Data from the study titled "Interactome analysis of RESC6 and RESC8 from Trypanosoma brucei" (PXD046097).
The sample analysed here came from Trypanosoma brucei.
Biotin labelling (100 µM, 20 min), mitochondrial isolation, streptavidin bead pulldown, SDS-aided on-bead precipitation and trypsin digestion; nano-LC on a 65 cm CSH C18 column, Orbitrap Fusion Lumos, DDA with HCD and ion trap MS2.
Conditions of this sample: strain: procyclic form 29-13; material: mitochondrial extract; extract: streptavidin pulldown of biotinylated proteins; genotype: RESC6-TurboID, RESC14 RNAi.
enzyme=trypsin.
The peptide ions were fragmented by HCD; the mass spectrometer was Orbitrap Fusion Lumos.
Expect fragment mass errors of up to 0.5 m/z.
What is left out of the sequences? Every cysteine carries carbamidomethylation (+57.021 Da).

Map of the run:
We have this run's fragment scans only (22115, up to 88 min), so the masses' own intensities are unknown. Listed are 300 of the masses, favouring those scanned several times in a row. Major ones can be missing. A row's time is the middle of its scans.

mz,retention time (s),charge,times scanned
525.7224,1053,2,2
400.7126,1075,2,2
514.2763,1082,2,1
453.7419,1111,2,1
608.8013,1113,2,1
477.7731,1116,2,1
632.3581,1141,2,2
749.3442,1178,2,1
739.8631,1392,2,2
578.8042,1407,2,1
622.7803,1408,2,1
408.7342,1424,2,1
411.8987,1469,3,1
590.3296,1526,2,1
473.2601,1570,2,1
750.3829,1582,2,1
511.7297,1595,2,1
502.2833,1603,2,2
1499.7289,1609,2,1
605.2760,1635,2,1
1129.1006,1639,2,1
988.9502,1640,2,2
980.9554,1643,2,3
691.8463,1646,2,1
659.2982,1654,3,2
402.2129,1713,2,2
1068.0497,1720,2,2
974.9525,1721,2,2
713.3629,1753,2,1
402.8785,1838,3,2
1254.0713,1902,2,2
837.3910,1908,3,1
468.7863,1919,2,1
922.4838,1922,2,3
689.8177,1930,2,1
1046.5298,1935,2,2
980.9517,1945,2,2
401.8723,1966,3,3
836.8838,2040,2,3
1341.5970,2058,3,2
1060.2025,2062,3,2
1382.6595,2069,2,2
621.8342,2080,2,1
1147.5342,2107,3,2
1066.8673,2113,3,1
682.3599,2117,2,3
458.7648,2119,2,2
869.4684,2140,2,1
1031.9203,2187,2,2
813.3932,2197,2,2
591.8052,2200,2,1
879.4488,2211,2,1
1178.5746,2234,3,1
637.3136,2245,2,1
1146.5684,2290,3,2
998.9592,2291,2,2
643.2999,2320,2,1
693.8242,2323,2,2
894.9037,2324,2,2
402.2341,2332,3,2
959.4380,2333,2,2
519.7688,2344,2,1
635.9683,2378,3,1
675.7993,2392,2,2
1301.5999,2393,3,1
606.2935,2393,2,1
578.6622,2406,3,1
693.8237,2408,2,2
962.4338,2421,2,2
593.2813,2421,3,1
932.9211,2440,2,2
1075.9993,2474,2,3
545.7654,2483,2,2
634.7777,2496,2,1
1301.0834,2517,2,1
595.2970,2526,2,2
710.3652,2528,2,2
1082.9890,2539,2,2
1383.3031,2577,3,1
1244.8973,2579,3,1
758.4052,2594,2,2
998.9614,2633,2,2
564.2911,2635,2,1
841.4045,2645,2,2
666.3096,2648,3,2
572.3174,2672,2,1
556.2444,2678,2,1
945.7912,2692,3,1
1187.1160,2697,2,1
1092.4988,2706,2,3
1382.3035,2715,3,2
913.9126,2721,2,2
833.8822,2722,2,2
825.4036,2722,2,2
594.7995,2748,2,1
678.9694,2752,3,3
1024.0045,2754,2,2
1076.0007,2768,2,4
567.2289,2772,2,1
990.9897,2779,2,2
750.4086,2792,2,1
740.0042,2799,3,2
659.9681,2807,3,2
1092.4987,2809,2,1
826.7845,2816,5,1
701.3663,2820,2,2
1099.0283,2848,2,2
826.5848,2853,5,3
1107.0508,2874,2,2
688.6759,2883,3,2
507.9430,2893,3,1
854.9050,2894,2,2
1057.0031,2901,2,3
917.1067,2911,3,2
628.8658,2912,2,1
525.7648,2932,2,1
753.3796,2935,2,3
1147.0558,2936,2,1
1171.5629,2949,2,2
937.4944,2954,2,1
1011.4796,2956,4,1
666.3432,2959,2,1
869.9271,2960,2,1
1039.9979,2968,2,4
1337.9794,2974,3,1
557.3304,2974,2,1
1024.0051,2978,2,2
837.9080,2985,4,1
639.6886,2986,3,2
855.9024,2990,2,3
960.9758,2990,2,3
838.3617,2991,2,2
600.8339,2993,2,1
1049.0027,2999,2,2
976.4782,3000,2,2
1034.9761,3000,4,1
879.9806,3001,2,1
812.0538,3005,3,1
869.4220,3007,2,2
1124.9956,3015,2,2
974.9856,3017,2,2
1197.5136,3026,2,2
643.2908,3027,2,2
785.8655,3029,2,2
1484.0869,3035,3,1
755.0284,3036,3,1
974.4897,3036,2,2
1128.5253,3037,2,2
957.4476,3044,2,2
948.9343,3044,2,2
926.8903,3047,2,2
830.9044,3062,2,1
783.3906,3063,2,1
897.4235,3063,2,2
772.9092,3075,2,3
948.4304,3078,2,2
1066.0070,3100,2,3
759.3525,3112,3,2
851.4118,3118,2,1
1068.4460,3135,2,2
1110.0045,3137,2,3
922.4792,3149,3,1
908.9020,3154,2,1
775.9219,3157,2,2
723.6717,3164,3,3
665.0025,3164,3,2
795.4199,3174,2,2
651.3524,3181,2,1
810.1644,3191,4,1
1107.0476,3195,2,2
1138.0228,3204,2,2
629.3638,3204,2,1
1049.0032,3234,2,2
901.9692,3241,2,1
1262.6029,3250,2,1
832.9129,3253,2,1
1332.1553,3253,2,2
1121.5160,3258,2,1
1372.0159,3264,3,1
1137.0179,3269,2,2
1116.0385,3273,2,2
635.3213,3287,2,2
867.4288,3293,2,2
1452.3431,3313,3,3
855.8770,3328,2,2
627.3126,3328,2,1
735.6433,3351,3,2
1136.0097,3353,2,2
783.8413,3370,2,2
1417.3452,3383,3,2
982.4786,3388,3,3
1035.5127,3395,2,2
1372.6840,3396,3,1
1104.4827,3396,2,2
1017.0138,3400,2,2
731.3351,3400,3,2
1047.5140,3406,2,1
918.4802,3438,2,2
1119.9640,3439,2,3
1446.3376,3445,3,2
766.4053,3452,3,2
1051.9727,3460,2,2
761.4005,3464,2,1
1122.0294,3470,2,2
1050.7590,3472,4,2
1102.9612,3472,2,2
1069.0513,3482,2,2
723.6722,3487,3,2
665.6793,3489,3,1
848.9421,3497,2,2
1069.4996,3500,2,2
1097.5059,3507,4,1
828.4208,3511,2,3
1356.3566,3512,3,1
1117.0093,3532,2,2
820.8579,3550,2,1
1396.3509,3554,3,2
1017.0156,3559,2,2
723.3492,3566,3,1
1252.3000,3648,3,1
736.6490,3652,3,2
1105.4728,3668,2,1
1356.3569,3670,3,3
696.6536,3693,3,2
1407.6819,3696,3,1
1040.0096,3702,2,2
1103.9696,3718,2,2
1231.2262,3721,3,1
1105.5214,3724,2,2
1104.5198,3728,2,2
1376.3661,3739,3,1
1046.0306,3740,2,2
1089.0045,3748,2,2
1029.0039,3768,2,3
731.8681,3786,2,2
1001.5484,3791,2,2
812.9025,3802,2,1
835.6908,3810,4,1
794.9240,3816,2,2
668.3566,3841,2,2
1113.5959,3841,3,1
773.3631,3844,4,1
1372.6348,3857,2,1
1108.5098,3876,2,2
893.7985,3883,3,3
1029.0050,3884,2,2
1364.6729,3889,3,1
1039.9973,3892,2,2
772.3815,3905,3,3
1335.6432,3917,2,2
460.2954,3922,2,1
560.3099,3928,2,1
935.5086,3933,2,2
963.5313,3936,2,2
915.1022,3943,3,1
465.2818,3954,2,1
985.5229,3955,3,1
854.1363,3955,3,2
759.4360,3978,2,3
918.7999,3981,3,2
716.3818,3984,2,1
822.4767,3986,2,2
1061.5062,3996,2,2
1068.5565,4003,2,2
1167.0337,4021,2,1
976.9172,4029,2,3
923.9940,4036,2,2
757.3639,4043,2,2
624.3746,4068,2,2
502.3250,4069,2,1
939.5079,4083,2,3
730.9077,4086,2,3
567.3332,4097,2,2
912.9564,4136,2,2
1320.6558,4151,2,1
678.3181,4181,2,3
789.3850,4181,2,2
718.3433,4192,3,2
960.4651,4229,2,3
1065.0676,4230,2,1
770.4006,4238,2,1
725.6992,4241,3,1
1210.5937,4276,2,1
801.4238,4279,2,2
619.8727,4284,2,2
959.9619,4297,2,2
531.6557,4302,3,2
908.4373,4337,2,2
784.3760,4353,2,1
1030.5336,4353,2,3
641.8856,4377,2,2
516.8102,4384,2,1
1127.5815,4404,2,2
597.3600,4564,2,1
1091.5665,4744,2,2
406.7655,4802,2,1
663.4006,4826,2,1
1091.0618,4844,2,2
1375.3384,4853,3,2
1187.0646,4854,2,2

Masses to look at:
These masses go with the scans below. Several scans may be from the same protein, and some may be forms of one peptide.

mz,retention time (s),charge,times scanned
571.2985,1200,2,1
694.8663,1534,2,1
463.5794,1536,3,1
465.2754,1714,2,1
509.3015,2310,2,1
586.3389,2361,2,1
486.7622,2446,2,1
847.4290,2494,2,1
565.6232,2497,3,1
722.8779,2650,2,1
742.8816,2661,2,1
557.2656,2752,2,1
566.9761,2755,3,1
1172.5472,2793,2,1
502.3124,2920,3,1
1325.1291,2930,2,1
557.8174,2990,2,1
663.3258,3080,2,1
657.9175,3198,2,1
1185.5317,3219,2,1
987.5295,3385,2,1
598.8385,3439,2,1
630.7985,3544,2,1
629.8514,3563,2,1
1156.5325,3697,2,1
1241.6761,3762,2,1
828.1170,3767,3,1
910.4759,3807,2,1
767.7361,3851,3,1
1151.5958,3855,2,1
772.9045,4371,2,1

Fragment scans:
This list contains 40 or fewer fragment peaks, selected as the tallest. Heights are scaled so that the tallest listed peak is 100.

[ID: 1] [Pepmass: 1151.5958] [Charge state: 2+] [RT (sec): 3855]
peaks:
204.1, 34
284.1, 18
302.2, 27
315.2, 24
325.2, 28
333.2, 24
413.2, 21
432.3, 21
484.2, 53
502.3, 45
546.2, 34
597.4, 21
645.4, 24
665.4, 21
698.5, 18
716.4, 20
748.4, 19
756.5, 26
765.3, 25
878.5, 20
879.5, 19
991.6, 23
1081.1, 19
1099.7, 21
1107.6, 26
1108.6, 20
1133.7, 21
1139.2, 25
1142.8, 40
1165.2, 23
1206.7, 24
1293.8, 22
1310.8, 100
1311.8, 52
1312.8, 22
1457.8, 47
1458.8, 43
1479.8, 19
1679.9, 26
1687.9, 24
Shortlist:
* SLTEALTQFPAHFNVVNVEGK at M+1 (75%)
* SLTEALTQFPAHFN(+0.98)VVNVEGK (10%)
A deamidated peptide is hard to tell from a heavier isotope of the unmodified one.
Fragment matches for the leading candidate: y2 at 204.1; y3 at 333.2; y4 at 432.3; y5 at 546.2; y6 at 645.4; y12 at 1310.8; y13 at 1457.8; y20²⁺ at 1107.6; b3 at 302.2; b5 at 502.3; b7 at 716.4; b9 at 991.6; b16²⁺ at 878.5; y3-H2O at 315.2; y12-NH3 at 1293.8; b3-H2O at 284.1; b4-H2O at 413.2; b5-H2O at 484.2; b6-H2O at 597.4; b7-H2O at 698.5; y12 iso1 at 1311.8; y13 iso1 at 1458.8

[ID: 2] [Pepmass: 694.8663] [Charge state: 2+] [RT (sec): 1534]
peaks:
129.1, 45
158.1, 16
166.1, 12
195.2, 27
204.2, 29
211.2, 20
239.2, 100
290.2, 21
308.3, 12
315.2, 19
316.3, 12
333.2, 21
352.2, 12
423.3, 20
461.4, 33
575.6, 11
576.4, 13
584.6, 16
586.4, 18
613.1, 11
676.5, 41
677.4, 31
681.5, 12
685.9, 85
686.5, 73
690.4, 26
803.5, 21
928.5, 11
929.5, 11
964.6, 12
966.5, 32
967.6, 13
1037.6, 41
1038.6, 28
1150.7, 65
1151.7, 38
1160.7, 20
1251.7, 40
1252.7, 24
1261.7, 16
Shortlist:
* HTLAYINDKEGK (99%)
Fragment matches: y2 at 204.2; y3 at 333.2; y4 at 461.4; y5 at 576.4; y6 at 690.4; y7 at 803.5; y8 at 966.5; y9 at 1037.6; y10 at 1150.7; y11 at 1251.7; b2 at 239.2; b3 at 352.2; b4 at 423.3; b5 at 586.4; b8 at 928.5; y1-H2O at 129.1; y3-H2O at 315.2; b6-H2O at 681.5; a2 at 211.2; precursor-H2O²⁺ at 685.9; y8 iso1 at 967.6; y10 iso1 at 1151.7; y11 iso1 at 1252.7

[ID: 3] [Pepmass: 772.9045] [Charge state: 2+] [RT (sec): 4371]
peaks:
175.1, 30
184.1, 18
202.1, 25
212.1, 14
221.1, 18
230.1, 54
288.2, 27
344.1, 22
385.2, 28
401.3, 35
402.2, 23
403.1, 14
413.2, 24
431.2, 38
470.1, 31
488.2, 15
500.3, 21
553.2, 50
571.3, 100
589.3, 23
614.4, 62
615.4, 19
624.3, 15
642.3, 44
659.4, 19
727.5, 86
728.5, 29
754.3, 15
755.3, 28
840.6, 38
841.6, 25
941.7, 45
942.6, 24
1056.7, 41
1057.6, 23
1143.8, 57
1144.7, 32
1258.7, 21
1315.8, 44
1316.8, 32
Shortlist:
* NDGDSDTLLNVLLR (99%)
Fragment matches: y1 at 175.1; y2 at 288.2; y3 at 401.3; y4 at 500.3; y5 at 614.4; y6 at 727.5; y7 at 840.6; y8 at 941.7; y9 at 1056.7; y10 at 1143.8; y11 at 1258.7; y12 at 1315.8; b2 at 230.1; b4 at 402.2; b2-H2O at 212.1; b4-NH3 at 385.2; a2 at 202.1; y5 iso1 at 615.4; y6 iso1 at 728.5; y7 iso1 at 841.6; y8 iso1 at 942.6; y9 iso1 at 1057.6; y10 iso1 at 1144.7; y12 iso1 at 1316.8

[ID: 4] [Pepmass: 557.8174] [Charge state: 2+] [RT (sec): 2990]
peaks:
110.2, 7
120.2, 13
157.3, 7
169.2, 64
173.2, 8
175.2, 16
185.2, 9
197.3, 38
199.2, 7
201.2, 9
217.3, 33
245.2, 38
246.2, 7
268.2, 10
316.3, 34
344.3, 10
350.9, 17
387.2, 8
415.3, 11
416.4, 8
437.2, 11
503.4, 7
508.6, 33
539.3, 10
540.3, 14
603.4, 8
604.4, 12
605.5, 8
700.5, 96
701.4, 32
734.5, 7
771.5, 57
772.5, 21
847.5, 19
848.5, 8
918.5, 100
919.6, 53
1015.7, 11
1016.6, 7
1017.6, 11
Shortlist:
* VPFAPSVLER (99%)
Fragment matches: y1 at 175.2; y5 at 603.4; y6 at 700.5; y6²⁺ at 350.9; y7 at 771.5; y8 at 918.5; y9 at 1015.7; y9²⁺ at 508.6; b2 at 197.3; b3 at 344.3; b4 at 415.3; y1-H2O at 157.3; a2 at 169.2; a3 at 316.3; immonium F at 120.2; y6 iso1 at 701.4; y7 iso1 at 772.5; y8 iso1 at 919.6; y9 iso1 at 1016.6

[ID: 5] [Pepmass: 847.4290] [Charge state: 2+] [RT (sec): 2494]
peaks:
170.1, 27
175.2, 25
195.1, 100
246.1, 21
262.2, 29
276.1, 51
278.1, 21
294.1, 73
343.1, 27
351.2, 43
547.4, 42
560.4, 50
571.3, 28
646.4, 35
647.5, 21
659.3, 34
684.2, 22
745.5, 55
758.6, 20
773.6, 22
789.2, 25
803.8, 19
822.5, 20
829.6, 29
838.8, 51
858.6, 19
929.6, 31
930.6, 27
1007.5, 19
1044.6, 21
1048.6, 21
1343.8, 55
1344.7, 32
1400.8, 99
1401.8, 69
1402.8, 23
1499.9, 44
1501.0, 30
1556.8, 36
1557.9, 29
Shortlist:
* HGVGPSDDALVVGVESR (99%)
Fragment matches: y1 at 175.2; y2 at 262.2; y5 at 547.4; y6 at 646.4; y7 at 745.5; y8 at 858.6; y9 at 929.6; y10 at 1044.6; y13 at 1343.8; y14 at 1400.8; y15 at 1499.9; y16 at 1556.8; b2 at 195.1; b3 at 294.1; b4 at 351.2; b11 at 1048.6; y11-H2O²⁺ at 571.3; b3-H2O at 276.1; precursor-H2O²⁺ at 838.8; y13 iso1 at 1344.7; y14 iso1 at 1401.8; y15 iso1 at 1501.0; y16 iso1 at 1557.9

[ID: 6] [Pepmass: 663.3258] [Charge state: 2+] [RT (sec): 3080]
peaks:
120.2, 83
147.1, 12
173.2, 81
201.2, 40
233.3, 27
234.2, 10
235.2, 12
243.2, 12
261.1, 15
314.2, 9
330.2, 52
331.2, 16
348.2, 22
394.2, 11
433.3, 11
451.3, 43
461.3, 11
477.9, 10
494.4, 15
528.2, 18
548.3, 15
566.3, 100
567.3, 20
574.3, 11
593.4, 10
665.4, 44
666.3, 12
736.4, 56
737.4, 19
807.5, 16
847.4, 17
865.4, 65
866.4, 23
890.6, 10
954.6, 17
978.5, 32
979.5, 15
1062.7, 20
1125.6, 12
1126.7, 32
Shortlist: unidentified

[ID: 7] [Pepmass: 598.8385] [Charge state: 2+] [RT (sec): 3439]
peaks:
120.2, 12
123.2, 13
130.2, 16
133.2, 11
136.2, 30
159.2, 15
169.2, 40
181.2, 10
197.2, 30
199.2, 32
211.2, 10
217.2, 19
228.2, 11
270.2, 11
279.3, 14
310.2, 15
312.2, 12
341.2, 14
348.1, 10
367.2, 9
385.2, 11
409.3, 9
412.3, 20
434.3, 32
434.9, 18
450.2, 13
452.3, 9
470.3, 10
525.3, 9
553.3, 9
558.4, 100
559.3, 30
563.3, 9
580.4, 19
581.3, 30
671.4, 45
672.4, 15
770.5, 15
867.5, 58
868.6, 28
Shortlist:
* ESLPVLPGWAK (99%)
Fragment matches: y5 at 558.4; y6 at 671.4; y7 at 770.5; y8 at 867.5; y8²⁺ at 434.3; b2 at 217.2; b2-H2O at 199.2; b3-H2O at 312.2; b4-H2O at 409.3; immonium W at 159.2; y5 iso1 at 559.3; y6 iso1 at 672.4; y8 iso1 at 868.6

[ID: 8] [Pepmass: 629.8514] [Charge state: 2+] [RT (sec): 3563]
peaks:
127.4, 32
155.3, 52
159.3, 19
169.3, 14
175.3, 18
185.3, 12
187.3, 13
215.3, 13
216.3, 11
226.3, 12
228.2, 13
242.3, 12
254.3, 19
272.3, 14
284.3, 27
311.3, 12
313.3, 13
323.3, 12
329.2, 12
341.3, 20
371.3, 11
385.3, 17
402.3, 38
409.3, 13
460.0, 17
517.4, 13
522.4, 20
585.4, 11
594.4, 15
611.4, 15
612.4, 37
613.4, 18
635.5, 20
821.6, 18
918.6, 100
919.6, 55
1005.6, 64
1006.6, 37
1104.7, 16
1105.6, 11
Shortlist:
* GPVSPWLLYAR (99%)
Fragment matches: y1 at 175.3; y3 at 409.3; y4 at 522.4; y5 at 635.5; y6 at 821.6; y7 at 918.6; y7²⁺ at 460.0; y8 at 1005.6; y9 at 1104.7; b2 at 155.3; b3 at 254.3; b4 at 341.3; y2-H2O at 228.2; b4-H2O at 323.3; a3 at 226.3; a4 at 313.3; immonium W at 159.3; y7 iso1 at 919.6; y8 iso1 at 1006.6; y9 iso1 at 1105.6

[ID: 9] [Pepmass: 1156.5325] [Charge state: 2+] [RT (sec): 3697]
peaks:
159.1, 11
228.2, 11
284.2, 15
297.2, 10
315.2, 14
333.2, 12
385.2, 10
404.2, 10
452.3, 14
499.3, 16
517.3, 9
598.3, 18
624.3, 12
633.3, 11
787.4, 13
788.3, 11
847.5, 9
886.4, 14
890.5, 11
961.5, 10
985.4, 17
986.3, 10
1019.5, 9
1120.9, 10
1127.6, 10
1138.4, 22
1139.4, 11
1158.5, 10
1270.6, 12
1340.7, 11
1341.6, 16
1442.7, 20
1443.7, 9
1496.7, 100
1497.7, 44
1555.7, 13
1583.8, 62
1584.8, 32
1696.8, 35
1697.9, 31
Shortlist:
* DSVQSVLSPELGDVVYCCER (90%)
Fragment matches: y4 at 624.3; y5 at 787.4; y6 at 886.4; y7 at 985.4; y10 at 1270.6; y12 at 1496.7; y13 at 1583.8; y14 at 1696.8; b5 at 517.3; b3-H2O at 284.2; b5-H2O at 499.3; b6-H2O at 598.3; a11 at 1127.6; y7 iso1 at 986.3; y12 iso1 at 1497.7; y13 iso1 at 1584.8; y14 iso1 at 1697.9

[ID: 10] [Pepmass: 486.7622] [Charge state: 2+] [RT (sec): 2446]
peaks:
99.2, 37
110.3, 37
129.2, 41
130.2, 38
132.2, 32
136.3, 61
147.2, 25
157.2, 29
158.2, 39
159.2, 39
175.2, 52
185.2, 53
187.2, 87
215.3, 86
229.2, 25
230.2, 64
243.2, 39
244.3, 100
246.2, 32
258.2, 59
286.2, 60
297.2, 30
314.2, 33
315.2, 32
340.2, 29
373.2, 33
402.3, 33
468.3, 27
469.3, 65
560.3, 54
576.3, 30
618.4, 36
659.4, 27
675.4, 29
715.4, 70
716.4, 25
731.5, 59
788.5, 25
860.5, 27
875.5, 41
Shortlist:
* AWDVVSAPK (99%)
Fragment matches: y1 at 147.2; y2 at 244.3; y4 at 402.3; y7 at 715.4; b2 at 258.2; b3 at 373.2; a2 at 230.2; immonium W at 159.2; y7 iso1 at 716.4

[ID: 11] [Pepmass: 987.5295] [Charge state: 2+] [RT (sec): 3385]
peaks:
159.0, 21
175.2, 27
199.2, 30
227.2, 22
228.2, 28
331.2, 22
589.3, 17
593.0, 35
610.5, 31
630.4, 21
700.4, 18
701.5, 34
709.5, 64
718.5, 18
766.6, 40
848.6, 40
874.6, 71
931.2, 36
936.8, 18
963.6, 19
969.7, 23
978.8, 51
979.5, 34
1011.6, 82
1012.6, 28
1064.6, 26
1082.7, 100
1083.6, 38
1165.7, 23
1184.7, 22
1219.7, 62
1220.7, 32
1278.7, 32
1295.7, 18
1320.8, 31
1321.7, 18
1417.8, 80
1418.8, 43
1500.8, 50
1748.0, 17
Shortlist:
* IITDNPTHAYFASLAAIR (99%)
Fragment matches: y1 at 175.2; y6 at 630.4; y7 at 701.5; y8 at 848.6; y9 at 1011.6; y10 at 1082.7; y11 at 1219.7; y11²⁺ at 610.5; y12 at 1320.8; y13 at 1417.8; y13²⁺ at 709.5; y14²⁺ at 766.6; y16 at 1748.0; y17²⁺ at 931.2; b2 at 227.2; b9 at 963.6; y13-H2O²⁺ at 700.4; a2 at 199.2; y16²⁺ or b8-H2O at 874.6; precursor-H2O²⁺ at 978.8; precursor-NH3²⁺ at 979.5; y9 iso1 at 1012.6; y10 iso1 at 1083.6; y11 iso1 at 1220.7; y12 iso1 at 1321.7; y13 iso1 at 1418.8

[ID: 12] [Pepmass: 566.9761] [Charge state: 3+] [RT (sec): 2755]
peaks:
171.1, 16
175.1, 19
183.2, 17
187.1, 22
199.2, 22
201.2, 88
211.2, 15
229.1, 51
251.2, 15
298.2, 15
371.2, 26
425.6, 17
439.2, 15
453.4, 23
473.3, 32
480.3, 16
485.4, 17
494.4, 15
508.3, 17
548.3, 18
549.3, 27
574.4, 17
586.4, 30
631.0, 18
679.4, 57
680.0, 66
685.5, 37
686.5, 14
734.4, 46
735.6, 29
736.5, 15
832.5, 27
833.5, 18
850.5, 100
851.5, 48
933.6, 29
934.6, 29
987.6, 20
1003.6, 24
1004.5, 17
Shortlist:
* DIIPLCHPSVAAHLR (99%)
Fragment matches: y1 at 175.1; y8 at 850.5; y9 at 987.6; y9²⁺ at 494.4; y10²⁺ at 574.4; y11²⁺ at 631.0; y12²⁺ at 679.4; y12³⁺ at 453.4; b2 at 229.1; b4 at 439.2; y5-H2O at 549.3; b2-H2O at 211.2; b9-H2O²⁺ at 508.3; a2 at 201.2; y8 iso1 at 851.5

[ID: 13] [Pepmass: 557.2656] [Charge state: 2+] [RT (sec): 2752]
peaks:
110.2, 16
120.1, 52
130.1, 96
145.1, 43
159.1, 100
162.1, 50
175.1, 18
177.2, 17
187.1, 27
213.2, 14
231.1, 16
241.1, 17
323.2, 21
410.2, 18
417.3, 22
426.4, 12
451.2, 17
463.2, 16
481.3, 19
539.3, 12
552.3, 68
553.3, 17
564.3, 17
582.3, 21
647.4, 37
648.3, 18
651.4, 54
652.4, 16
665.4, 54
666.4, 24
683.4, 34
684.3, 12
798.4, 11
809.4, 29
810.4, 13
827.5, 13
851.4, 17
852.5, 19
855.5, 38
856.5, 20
Shortlist:
* EEGFVTFER (99%)
Fragment matches: y1 at 175.1; y3 at 451.2; y4 at 552.3; y5 at 651.4; y6 at 798.4; y7 at 855.5; b4 at 463.2; b2-H2O at 241.1; a2 at 231.1; immonium F at 120.1; y4 iso1 at 553.3; y5 iso1 at 652.4; y7 iso1 at 856.5

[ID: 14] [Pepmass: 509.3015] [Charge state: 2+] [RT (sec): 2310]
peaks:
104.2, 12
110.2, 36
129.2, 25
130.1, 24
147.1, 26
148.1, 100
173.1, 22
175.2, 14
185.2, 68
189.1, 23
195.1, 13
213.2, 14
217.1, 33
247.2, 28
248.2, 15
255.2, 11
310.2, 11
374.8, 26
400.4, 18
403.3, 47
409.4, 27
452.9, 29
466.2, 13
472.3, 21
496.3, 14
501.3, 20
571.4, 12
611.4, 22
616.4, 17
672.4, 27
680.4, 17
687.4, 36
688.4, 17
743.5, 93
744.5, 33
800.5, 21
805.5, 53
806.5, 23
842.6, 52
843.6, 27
Shortlist: unassigned

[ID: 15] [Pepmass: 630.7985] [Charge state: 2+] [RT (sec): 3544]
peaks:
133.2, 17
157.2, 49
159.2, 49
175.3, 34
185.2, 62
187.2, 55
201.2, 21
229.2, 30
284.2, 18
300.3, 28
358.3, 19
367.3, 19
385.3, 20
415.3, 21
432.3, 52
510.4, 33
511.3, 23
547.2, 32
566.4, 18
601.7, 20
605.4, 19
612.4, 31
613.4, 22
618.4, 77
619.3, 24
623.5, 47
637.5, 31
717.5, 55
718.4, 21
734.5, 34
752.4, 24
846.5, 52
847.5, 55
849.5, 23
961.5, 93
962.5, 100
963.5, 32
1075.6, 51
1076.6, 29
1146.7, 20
Shortlist:
* DALDEVADAWR (99%)
Fragment matches: y1 at 175.3; y3 at 432.3; y4 at 547.2; y5 at 618.4; y6 at 717.5; y7 at 846.5; y8 at 961.5; b2 at 187.2; b3 at 300.3; b4 at 415.3; y1-H2O at 157.2; y5 iso1 at 619.3; y6 iso1 at 718.4

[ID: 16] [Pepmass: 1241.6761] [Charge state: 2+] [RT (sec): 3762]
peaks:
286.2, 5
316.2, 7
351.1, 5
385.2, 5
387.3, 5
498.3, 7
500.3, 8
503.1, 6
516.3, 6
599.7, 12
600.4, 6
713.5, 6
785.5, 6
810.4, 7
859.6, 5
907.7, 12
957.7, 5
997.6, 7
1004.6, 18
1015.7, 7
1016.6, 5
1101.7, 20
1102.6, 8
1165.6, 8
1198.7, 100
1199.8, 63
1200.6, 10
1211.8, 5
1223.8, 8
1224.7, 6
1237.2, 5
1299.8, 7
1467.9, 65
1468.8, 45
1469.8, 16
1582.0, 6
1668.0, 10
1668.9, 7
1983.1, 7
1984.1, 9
Shortlist:
* GEVLTPAFSLPATPPPPPPPAVSSR (90%)
Fragment matches: y7 at 713.5; y8 at 810.4; y9 at 907.7; y10 at 1004.6; y11 at 1101.7; y12 at 1198.7; y12²⁺ at 599.7; y13 at 1299.8; y15 at 1467.9; y17 at 1668.0; y20 at 1983.1; b3 at 286.2; b5 at 500.3; b10 at 1015.7; b10-H2O at 997.6; b12-H2O at 1165.6; b10 iso1 at 1016.6; y11 iso1 at 1102.6; y12 iso1 at 1199.8; y15 iso1 at 1468.8; y17 iso1 at 1668.9; y20 iso1 at 1984.1

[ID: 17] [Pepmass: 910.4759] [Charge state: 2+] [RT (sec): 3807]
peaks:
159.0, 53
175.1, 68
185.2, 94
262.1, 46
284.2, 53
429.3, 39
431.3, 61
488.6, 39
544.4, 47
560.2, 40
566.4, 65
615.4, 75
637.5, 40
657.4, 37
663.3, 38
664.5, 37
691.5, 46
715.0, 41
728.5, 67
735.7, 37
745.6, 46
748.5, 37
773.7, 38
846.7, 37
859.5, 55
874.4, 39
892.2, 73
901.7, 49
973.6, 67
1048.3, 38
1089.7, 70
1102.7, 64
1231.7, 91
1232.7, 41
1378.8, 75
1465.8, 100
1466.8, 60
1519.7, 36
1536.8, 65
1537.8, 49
Shortlist:
* LAVASFEENMLALQQR (99%)
Fragment matches: y1 at 175.1; y3 at 431.3; y4 at 544.4; y5 at 615.4; y6 at 728.5; y7 at 859.5; y8 at 973.6; y9 at 1102.7; y10 at 1231.7; y11 at 1378.8; y12 at 1465.8; y13 at 1536.8; b2 at 185.2; b3 at 284.2; precursor-H2O²⁺ at 901.7; y10 iso1 at 1232.7; y12 iso1 at 1466.8; y13 iso1 at 1537.8

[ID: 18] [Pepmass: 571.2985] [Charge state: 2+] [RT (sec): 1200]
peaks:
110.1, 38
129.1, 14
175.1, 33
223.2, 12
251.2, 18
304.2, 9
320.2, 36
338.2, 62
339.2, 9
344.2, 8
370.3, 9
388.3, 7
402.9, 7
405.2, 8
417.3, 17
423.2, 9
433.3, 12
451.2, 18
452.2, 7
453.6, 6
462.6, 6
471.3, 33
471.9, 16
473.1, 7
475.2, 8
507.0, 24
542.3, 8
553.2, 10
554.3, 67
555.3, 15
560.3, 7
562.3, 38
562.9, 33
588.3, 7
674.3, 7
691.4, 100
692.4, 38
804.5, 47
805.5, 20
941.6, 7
Shortlist:
* EAHLHHLER (99%)
Fragment matches: y1 at 175.1; y2 at 304.2; y3 at 417.3; y4 at 554.3; y5 at 691.4; y6 at 804.5; y6²⁺ at 402.9; y7 at 941.6; y7²⁺ at 471.3; y8²⁺ at 507.0; b3 at 338.2; b4 at 451.2; b5 at 588.3; y5-NH3 at 674.3; b3-H2O at 320.2; b4-H2O at 433.3; a4 at 423.2; a5 at 560.3; precursor-H2O²⁺ at 562.3; immonium H at 110.1; b4 iso1 at 452.2; y4 iso1 at 555.3; y5 iso1 at 692.4; y6 iso1 at 805.5

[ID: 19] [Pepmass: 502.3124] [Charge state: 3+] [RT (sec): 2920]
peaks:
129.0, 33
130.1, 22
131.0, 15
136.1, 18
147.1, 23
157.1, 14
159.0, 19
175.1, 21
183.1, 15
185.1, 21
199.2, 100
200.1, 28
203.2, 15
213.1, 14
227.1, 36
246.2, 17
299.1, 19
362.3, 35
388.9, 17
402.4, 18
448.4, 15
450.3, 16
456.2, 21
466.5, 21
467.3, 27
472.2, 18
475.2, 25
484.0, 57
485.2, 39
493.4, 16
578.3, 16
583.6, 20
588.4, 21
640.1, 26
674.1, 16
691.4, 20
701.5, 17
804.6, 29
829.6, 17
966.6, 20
Shortlist:
* LLLAQHQLLLSQK (99%)
Fragment matches: y1 at 147.1; y3 at 362.3; y4 at 475.2; y5 at 588.4; y6 at 701.5; y7 at 829.6; y8 at 966.6; y8²⁺ at 484.0; y10²⁺ at 583.6; y11²⁺ at 640.1; b2 at 227.1; b7 at 804.6; y1-H2O at 129.0; b8-H2O²⁺ at 450.3; a2 at 199.2

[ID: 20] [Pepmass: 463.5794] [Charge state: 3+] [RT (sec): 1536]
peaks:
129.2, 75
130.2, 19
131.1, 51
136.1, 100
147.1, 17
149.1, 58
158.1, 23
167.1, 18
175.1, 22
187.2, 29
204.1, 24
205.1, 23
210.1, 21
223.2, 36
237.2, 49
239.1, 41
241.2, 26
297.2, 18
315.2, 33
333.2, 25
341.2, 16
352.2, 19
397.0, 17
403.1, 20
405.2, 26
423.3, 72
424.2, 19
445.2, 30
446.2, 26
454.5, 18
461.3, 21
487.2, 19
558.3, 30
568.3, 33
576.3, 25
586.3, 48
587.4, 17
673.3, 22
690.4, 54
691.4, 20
The same neutral mass as scan 2, at another charge and at about the same time. The peaks in common include that scan's b3, b4, b5, y2, y3, y4, y5 and y6.
Shortlist:
* HTLAYINDKEGK (99%)
Fragment matches: y1 at 147.1; y2 at 204.1; y3 at 333.2; y3²⁺ at 167.1; y4 at 461.3; y5 at 576.3; y6 at 690.4; b2 at 239.1; b3 at 352.2; b4 at 423.3; b5 at 586.3; y1-H2O at 129.2; y2-NH3 at 187.2; y6-NH3 at 673.3; b4-H2O at 405.2; b5-H2O at 568.3; y5-H2O or a5 at 558.3; immonium Y at 136.1; b4 iso1 at 424.2; b5 iso1 at 587.4; y6 iso1 at 691.4

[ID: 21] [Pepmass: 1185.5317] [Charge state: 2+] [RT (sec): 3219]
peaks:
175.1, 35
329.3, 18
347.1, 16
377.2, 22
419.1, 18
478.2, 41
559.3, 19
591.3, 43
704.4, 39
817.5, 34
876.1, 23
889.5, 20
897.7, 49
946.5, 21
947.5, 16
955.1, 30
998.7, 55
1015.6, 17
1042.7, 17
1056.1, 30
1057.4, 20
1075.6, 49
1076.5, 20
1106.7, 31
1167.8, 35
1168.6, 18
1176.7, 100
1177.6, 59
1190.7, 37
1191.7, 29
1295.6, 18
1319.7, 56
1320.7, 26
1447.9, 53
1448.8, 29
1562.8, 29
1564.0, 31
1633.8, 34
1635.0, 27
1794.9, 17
Shortlist:
* GTTDSDCADKEDEELLLTAMR (99%)
Fragment matches: y1 at 175.1; y3 at 377.2; y4 at 478.2; y5 at 591.3; y6 at 704.4; y7 at 817.5; y8 at 946.5; y9 at 1075.6; y10 at 1190.7; y11 at 1319.7; y12 at 1447.9; y13 at 1562.8; y14 at 1633.8; y15²⁺ at 897.7; y16²⁺ at 955.1; y17²⁺ at 998.7; y18²⁺ at 1056.1; y19²⁺ at 1106.7; b12 at 1295.6; b6-H2O at 559.3; a4 at 347.1; precursor-H2O²⁺ at 1176.7; y9 iso1 at 1076.5; y10 iso1 at 1191.7; y11 iso1 at 1320.7; y12 iso1 at 1448.8; y13 iso1 at 1564.0; y14 iso1 at 1635.0

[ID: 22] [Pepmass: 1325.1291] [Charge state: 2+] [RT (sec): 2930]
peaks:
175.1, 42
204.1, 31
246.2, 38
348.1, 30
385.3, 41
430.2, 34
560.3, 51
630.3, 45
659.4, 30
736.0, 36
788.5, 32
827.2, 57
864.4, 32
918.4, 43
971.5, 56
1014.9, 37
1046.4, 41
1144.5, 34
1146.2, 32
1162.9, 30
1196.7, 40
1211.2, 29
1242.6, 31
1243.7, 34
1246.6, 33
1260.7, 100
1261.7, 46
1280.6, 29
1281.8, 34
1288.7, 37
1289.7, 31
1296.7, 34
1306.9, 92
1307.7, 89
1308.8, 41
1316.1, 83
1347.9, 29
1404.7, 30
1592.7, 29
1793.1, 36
Shortlist:
* DTAAAEALLAESTGGEDKPTEESEVK at M+1 (90%)
Fragment matches: y2 at 246.2; y8 at 918.4; y9 at 1046.4; y12 at 1347.9; y13 at 1404.7; y15 at 1592.7; y17 at 1793.1; b5 at 430.2; b7 at 630.3

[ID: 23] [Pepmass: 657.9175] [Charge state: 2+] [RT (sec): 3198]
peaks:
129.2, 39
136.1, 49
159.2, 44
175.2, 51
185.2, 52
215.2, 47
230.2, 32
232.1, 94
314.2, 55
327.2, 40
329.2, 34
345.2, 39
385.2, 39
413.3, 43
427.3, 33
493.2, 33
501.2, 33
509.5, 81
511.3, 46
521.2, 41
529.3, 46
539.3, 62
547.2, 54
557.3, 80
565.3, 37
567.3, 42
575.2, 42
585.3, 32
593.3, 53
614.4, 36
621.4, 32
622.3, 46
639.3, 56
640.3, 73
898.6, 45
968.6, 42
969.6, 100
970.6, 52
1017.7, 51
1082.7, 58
Shortlist:
* IALPLIHPALTR (90%)
Fragment matches: y1 at 175.2; y5 at 557.3; y9 at 1017.7; y9²⁺ at 509.5; b2 at 185.2; b6 at 621.4

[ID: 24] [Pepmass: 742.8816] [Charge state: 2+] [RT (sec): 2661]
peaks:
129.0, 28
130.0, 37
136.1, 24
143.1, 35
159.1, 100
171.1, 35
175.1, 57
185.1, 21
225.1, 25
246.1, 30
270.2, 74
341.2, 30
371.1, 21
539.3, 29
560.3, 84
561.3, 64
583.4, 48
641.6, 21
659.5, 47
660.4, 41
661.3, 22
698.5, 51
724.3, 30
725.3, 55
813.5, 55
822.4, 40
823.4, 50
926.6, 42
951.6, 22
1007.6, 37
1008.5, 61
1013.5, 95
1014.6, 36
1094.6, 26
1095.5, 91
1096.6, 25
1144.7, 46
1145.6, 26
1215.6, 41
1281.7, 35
Shortlist:
* GIVAMSIDDGTIHR (99%)
Fragment matches: y1 at 175.1; y5 at 583.4; y6 at 698.5; y7 at 813.5; y8 at 926.6; y9 at 1013.5; y10 at 1144.7; y11 at 1215.6; b2 at 171.1; b3 at 270.2; b4 at 341.2; a2 at 143.1; y9 iso1 at 1014.6; y10 iso1 at 1145.6

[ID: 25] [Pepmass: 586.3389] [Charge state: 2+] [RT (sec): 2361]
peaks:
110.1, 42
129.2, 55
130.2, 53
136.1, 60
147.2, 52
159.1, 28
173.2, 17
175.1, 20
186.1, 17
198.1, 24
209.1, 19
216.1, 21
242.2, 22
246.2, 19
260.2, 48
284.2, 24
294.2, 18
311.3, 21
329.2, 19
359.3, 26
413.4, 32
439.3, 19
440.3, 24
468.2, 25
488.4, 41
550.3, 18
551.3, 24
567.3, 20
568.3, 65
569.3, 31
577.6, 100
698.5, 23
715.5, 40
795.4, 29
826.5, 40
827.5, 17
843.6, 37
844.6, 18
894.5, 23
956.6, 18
Shortlist:
* QSIQQVEVLK (99%)
Fragment matches: y1 at 147.2; y2 at 260.2; y3 at 359.3; y4 at 488.4; y5²⁺ at 294.2; y6 at 715.5; y7 at 843.6; y8 at 956.6; b2 at 216.1; b3 at 329.2; y1-H2O at 129.2; y2-H2O at 242.2; y6-NH3 at 698.5; y7-NH3 at 826.5; b2-H2O at 198.1; b3-H2O at 311.3; b4-H2O at 439.3; b4-NH3 at 440.3; b5-H2O at 567.3; b5-NH3 at 568.3; b7-H2O at 795.4; b8-H2O at 894.5; precursor-H2O²⁺ at 577.6; b5-NH3 iso1 at 569.3; y7-NH3 iso1 at 827.5; y7 iso1 at 844.6

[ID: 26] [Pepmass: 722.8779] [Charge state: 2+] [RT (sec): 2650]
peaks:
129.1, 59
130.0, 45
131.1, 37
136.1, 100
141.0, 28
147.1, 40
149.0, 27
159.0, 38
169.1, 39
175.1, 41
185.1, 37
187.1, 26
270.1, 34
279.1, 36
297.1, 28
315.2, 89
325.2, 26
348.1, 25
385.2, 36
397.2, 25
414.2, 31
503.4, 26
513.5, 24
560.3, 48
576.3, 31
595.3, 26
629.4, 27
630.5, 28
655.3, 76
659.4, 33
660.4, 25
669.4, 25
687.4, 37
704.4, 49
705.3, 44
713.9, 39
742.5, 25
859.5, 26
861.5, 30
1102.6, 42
Shortlist:
* QTIAECLSQVPAK (99%)
Fragment matches: y1 at 147.1; y6 at 629.4; y7 at 742.5; y10 at 1102.6; y1-H2O at 129.1; y3-H2O at 297.1; b3-H2O at 325.2; y3 or a3 at 315.2; b4-NH3 or y4-NH3 at 397.2; y4 or b4 at 414.2; precursor-H2O²⁺ at 713.9

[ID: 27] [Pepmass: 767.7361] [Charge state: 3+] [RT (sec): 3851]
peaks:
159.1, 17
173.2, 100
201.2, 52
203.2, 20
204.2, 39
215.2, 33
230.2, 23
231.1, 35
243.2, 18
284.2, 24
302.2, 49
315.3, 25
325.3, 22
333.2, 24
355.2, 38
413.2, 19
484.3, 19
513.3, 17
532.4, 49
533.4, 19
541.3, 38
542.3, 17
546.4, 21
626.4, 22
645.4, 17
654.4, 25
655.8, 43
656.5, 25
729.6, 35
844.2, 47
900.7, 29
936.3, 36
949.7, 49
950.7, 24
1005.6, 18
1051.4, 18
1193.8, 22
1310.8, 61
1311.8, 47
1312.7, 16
Shortlist:
* SLTEALTQFPAHFNVVNVEGK (99%)
Fragment matches: y2 at 204.2; y3 at 333.2; y5 at 546.4; y6 at 645.4; y9 at 1005.6; y12 at 1310.8; y12²⁺ at 655.8; y13²⁺ at 729.6; y15²⁺ at 844.2; y16²⁺ at 900.7; y17²⁺ at 936.3; y19²⁺ at 1051.4; b2 at 201.2; b3 at 302.2; y3-H2O at 315.3; b3-H2O at 284.2; b4-H2O at 413.2; b5-H2O at 484.3; a2 at 173.2; y12 iso1 at 1311.8

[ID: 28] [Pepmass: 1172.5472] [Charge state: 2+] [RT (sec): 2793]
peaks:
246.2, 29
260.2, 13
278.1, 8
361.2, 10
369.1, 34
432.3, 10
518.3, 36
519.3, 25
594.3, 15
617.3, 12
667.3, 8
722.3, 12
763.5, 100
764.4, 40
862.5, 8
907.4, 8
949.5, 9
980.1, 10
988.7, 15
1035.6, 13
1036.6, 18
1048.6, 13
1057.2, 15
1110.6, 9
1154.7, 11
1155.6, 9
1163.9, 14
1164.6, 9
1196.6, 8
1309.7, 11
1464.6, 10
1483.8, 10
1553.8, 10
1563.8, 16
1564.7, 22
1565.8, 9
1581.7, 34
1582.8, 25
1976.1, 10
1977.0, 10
Shortlist:
* ACHPQQGQQSWSSVPFSADVK (99%)
Fragment matches: y2 at 246.2; y3 at 361.2; y4 at 432.3; y5 at 519.3; y7 at 763.5; y8 at 862.5; y9 at 949.5; y10 at 1036.6; y12 at 1309.7; y14 at 1565.8; y18 at 1976.1; y18²⁺ at 988.7; y19²⁺ at 1057.2; b3 at 369.1; b5 at 594.3; b6 at 722.3; b8 at 907.4; b9 at 1035.6; b14 at 1581.7; b13-H2O at 1464.6; b14-H2O at 1563.8; b14-NH3 at 1564.7; a14 at 1553.8; y10²⁺ or b9²⁺ at 518.3; precursor-H2O²⁺ at 1163.9; y7 iso1 at 764.4; b14 iso1 at 1582.8; y18 iso1 at 1977.0

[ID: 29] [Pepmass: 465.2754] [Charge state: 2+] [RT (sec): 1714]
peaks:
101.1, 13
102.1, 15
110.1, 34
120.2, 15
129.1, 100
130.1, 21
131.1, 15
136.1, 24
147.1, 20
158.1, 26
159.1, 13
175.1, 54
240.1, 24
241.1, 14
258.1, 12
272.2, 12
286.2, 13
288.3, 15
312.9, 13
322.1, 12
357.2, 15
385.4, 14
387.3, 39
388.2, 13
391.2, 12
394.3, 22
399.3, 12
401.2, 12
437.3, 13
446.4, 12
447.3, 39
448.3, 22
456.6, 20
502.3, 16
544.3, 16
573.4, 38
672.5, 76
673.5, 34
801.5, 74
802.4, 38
Shortlist:
* KEVADVLR (99%)
Fragment matches: y1 at 175.1; y2 at 288.3; y3 at 387.3; y4 at 502.3; y5 at 573.4; y6 at 672.5; y7 at 801.5; y7²⁺ at 401.2; b2 at 258.1; b3 at 357.2; b5²⁺ at 272.2; b2-H2O at 240.1; a1 at 101.1; precursor-H2O²⁺ at 456.6; y3 iso1 at 388.2; y6 iso1 at 673.5; y7 iso1 at 802.4

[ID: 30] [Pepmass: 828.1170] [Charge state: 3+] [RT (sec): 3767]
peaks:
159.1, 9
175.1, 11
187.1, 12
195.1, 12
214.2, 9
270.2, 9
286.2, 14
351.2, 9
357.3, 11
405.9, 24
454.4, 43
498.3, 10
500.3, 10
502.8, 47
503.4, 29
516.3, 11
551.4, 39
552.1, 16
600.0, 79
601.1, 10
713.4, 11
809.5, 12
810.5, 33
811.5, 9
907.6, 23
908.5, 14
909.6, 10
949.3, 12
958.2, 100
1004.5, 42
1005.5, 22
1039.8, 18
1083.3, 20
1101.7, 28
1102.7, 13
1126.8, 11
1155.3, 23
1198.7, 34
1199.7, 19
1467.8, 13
Same neutral mass as scan 16, at another charge and at about the same time. The peaks in common include scan 16's y7, y8, y9, y10, y11, y12, y12²⁺ and y15.
Shortlist:
* GEVLTPAFSLPATPPPPPPPAVSSR (90%)
Fragment matches: y1 at 175.1; y7 at 713.4; y7²⁺ at 357.3; y8 at 810.5; y8²⁺ at 405.9; y9 at 907.6; y9²⁺ at 454.4; y10 at 1004.5; y10²⁺ at 502.8; y11 at 1101.7; y11²⁺ at 551.4; y12 at 1198.7; y12²⁺ at 600.0; y15 at 1467.8; b2 at 187.1; b3 at 286.2; b5 at 500.3; a2 at 159.1; y8 iso1 at 811.5; y9 iso1 at 908.5; y10 iso1 at 1005.5; y11 iso1 at 1102.7; y12 iso1 at 1199.7

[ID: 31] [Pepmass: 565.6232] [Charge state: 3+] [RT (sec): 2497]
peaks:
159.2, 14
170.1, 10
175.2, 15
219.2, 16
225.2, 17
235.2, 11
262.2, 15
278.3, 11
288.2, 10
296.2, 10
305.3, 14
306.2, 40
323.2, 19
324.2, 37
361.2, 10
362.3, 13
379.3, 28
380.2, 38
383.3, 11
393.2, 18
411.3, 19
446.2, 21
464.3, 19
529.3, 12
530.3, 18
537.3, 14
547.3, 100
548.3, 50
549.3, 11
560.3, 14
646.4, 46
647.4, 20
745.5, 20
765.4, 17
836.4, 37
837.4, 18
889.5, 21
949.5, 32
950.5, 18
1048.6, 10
Shortlist:
* HGVGPSDDALVVGVESR at M+1 (90%)
Fragment matches: y1 at 175.2; y2 at 262.2; y5 at 547.3; y6 at 646.4; y7 at 745.5; b8 at 765.4; b8²⁺ at 383.3; b9 at 836.4; b10 at 949.5; b11 at 1048.6; y5-H2O at 529.3; y5-NH3 at 530.3; a4 at 323.2; y6 iso1 at 647.4; b9 iso1 at 837.4; b10 iso1 at 950.5

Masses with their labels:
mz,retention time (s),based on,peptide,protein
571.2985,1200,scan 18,EAHLHHLER,MPSS3
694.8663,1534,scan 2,HTLAYINDKEGK,Tb08.30K1.380
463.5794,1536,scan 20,HTLAYINDKEGK,Tb08.30K1.380
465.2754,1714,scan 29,KEVADVLR,Uncharacterized protein (Q389J4)
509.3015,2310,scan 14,unknown,-
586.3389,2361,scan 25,QSIQQVEVLK,28H13.350
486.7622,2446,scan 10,AWDVVSAPK,Uncharacterized protein (Q384X3)
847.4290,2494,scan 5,HGVGPSDDALVVGVESR,Uncharacterized protein (Q389J4)
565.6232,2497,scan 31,HGVGPSDDALVVGVESR at M+1,Uncharacterized protein (Q389J4)
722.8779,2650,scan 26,QTIAECLSQVPAK,Uncharacterized protein (Q389J4)
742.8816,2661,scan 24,GIVAMSIDDGTIHR,Tb08.30K1.380
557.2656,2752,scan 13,EEGFVTFER,Uncharacterized protein (Q585A3)
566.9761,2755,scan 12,DIIPLCHPSVAAHLR,Uncharacterized protein (Q389J4)
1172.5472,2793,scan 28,ACHPQQGQQSWSSVPFSADVK,Uncharacterized protein (Q389J4)
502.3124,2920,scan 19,LLLAQHQLLLSQK,Uncharacterized protein (Q389J4)
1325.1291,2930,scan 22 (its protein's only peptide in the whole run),DTAAAEALLAESTGGEDKPTEESEVK at M+1,Tb07.28B13.850 (rests on one peptide)
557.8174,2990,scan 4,VPFAPSVLER,Uncharacterized protein (Q389J4)
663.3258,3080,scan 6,unknown,-
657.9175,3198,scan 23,IALPLIHPALTR,28H13.350
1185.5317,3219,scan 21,GTTDSDCADKEDEELLLTAMR,Uncharacterized protein (Q389J4)
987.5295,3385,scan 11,IITDNPTHAYFASLAAIR,Uncharacterized protein (Q384X3)
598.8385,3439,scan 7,ESLPVLPGWAK,Uncharacterized protein (Q389J4)
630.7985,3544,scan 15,DALDEVADAWR,Uncharacterized protein (Q389J4)
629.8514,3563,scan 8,GPVSPWLLYAR,MPSS3
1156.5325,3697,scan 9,DSVQSVLSPELGDVVYCCER,28H13.250
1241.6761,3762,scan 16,GEVLTPAFSLPATPPPPPPPAVSSR,MPSS3
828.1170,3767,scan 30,GEVLTPAFSLPATPPPPPPPAVSSR,MPSS3
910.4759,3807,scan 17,LAVASFEENMLALQQR,MPSS3
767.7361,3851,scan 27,SLTEALTQFPAHFNVVNVEGK,MPSS3
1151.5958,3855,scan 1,SLTEALTQFPAHFNVVNVEGK at M+1 (uncertain),MPSS3
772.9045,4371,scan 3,NDGDSDTLLNVLLR,MPSS3

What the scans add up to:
- Scans 1, 3, 8, 16, 17, 18, 27 and 30: 6 peptides of Mitochondrial 3' processome subunit 3 (MPSS3, A0A120KVW2). These scans cover residues 73-88, 402-422, 509-522, 649-673, 776-786 and 864-872 of its 1136 residues.
- Scans 2, 20 and 24: 2 peptides of Succinate dehydrogenase [ubiquinone] flavoprotein subunit, mitochondrial (Tb08.30K1.380, Q57TV5). These scans cover residues 194-207 and 571-582 of its 609 residues.
- Scans 4, 5, 7, 12, 15, 19, 21, 26, 28, 29 and 31: 10 peptides of Uncharacterized protein (Tb10.26.0440, Q389J4). These scans cover residues 173-193, 292-299, 314-326, 394-410, 476-507, 713-723, 809-823, 840-852 and 1051-1060 of its 1361 residues.
- Scans 10 and 11: 2 peptides of Uncharacterized protein (Tb11.02.4810, Q384X3). These scans cover residues 260-277 and 437-445 of its 607 residues.
- Scans 23 and 25: 2 peptides of CCHC-type domain-containing protein (28H13.350, Q586W3). These scans cover residues 110-121 and 180-189 of its 892 residues.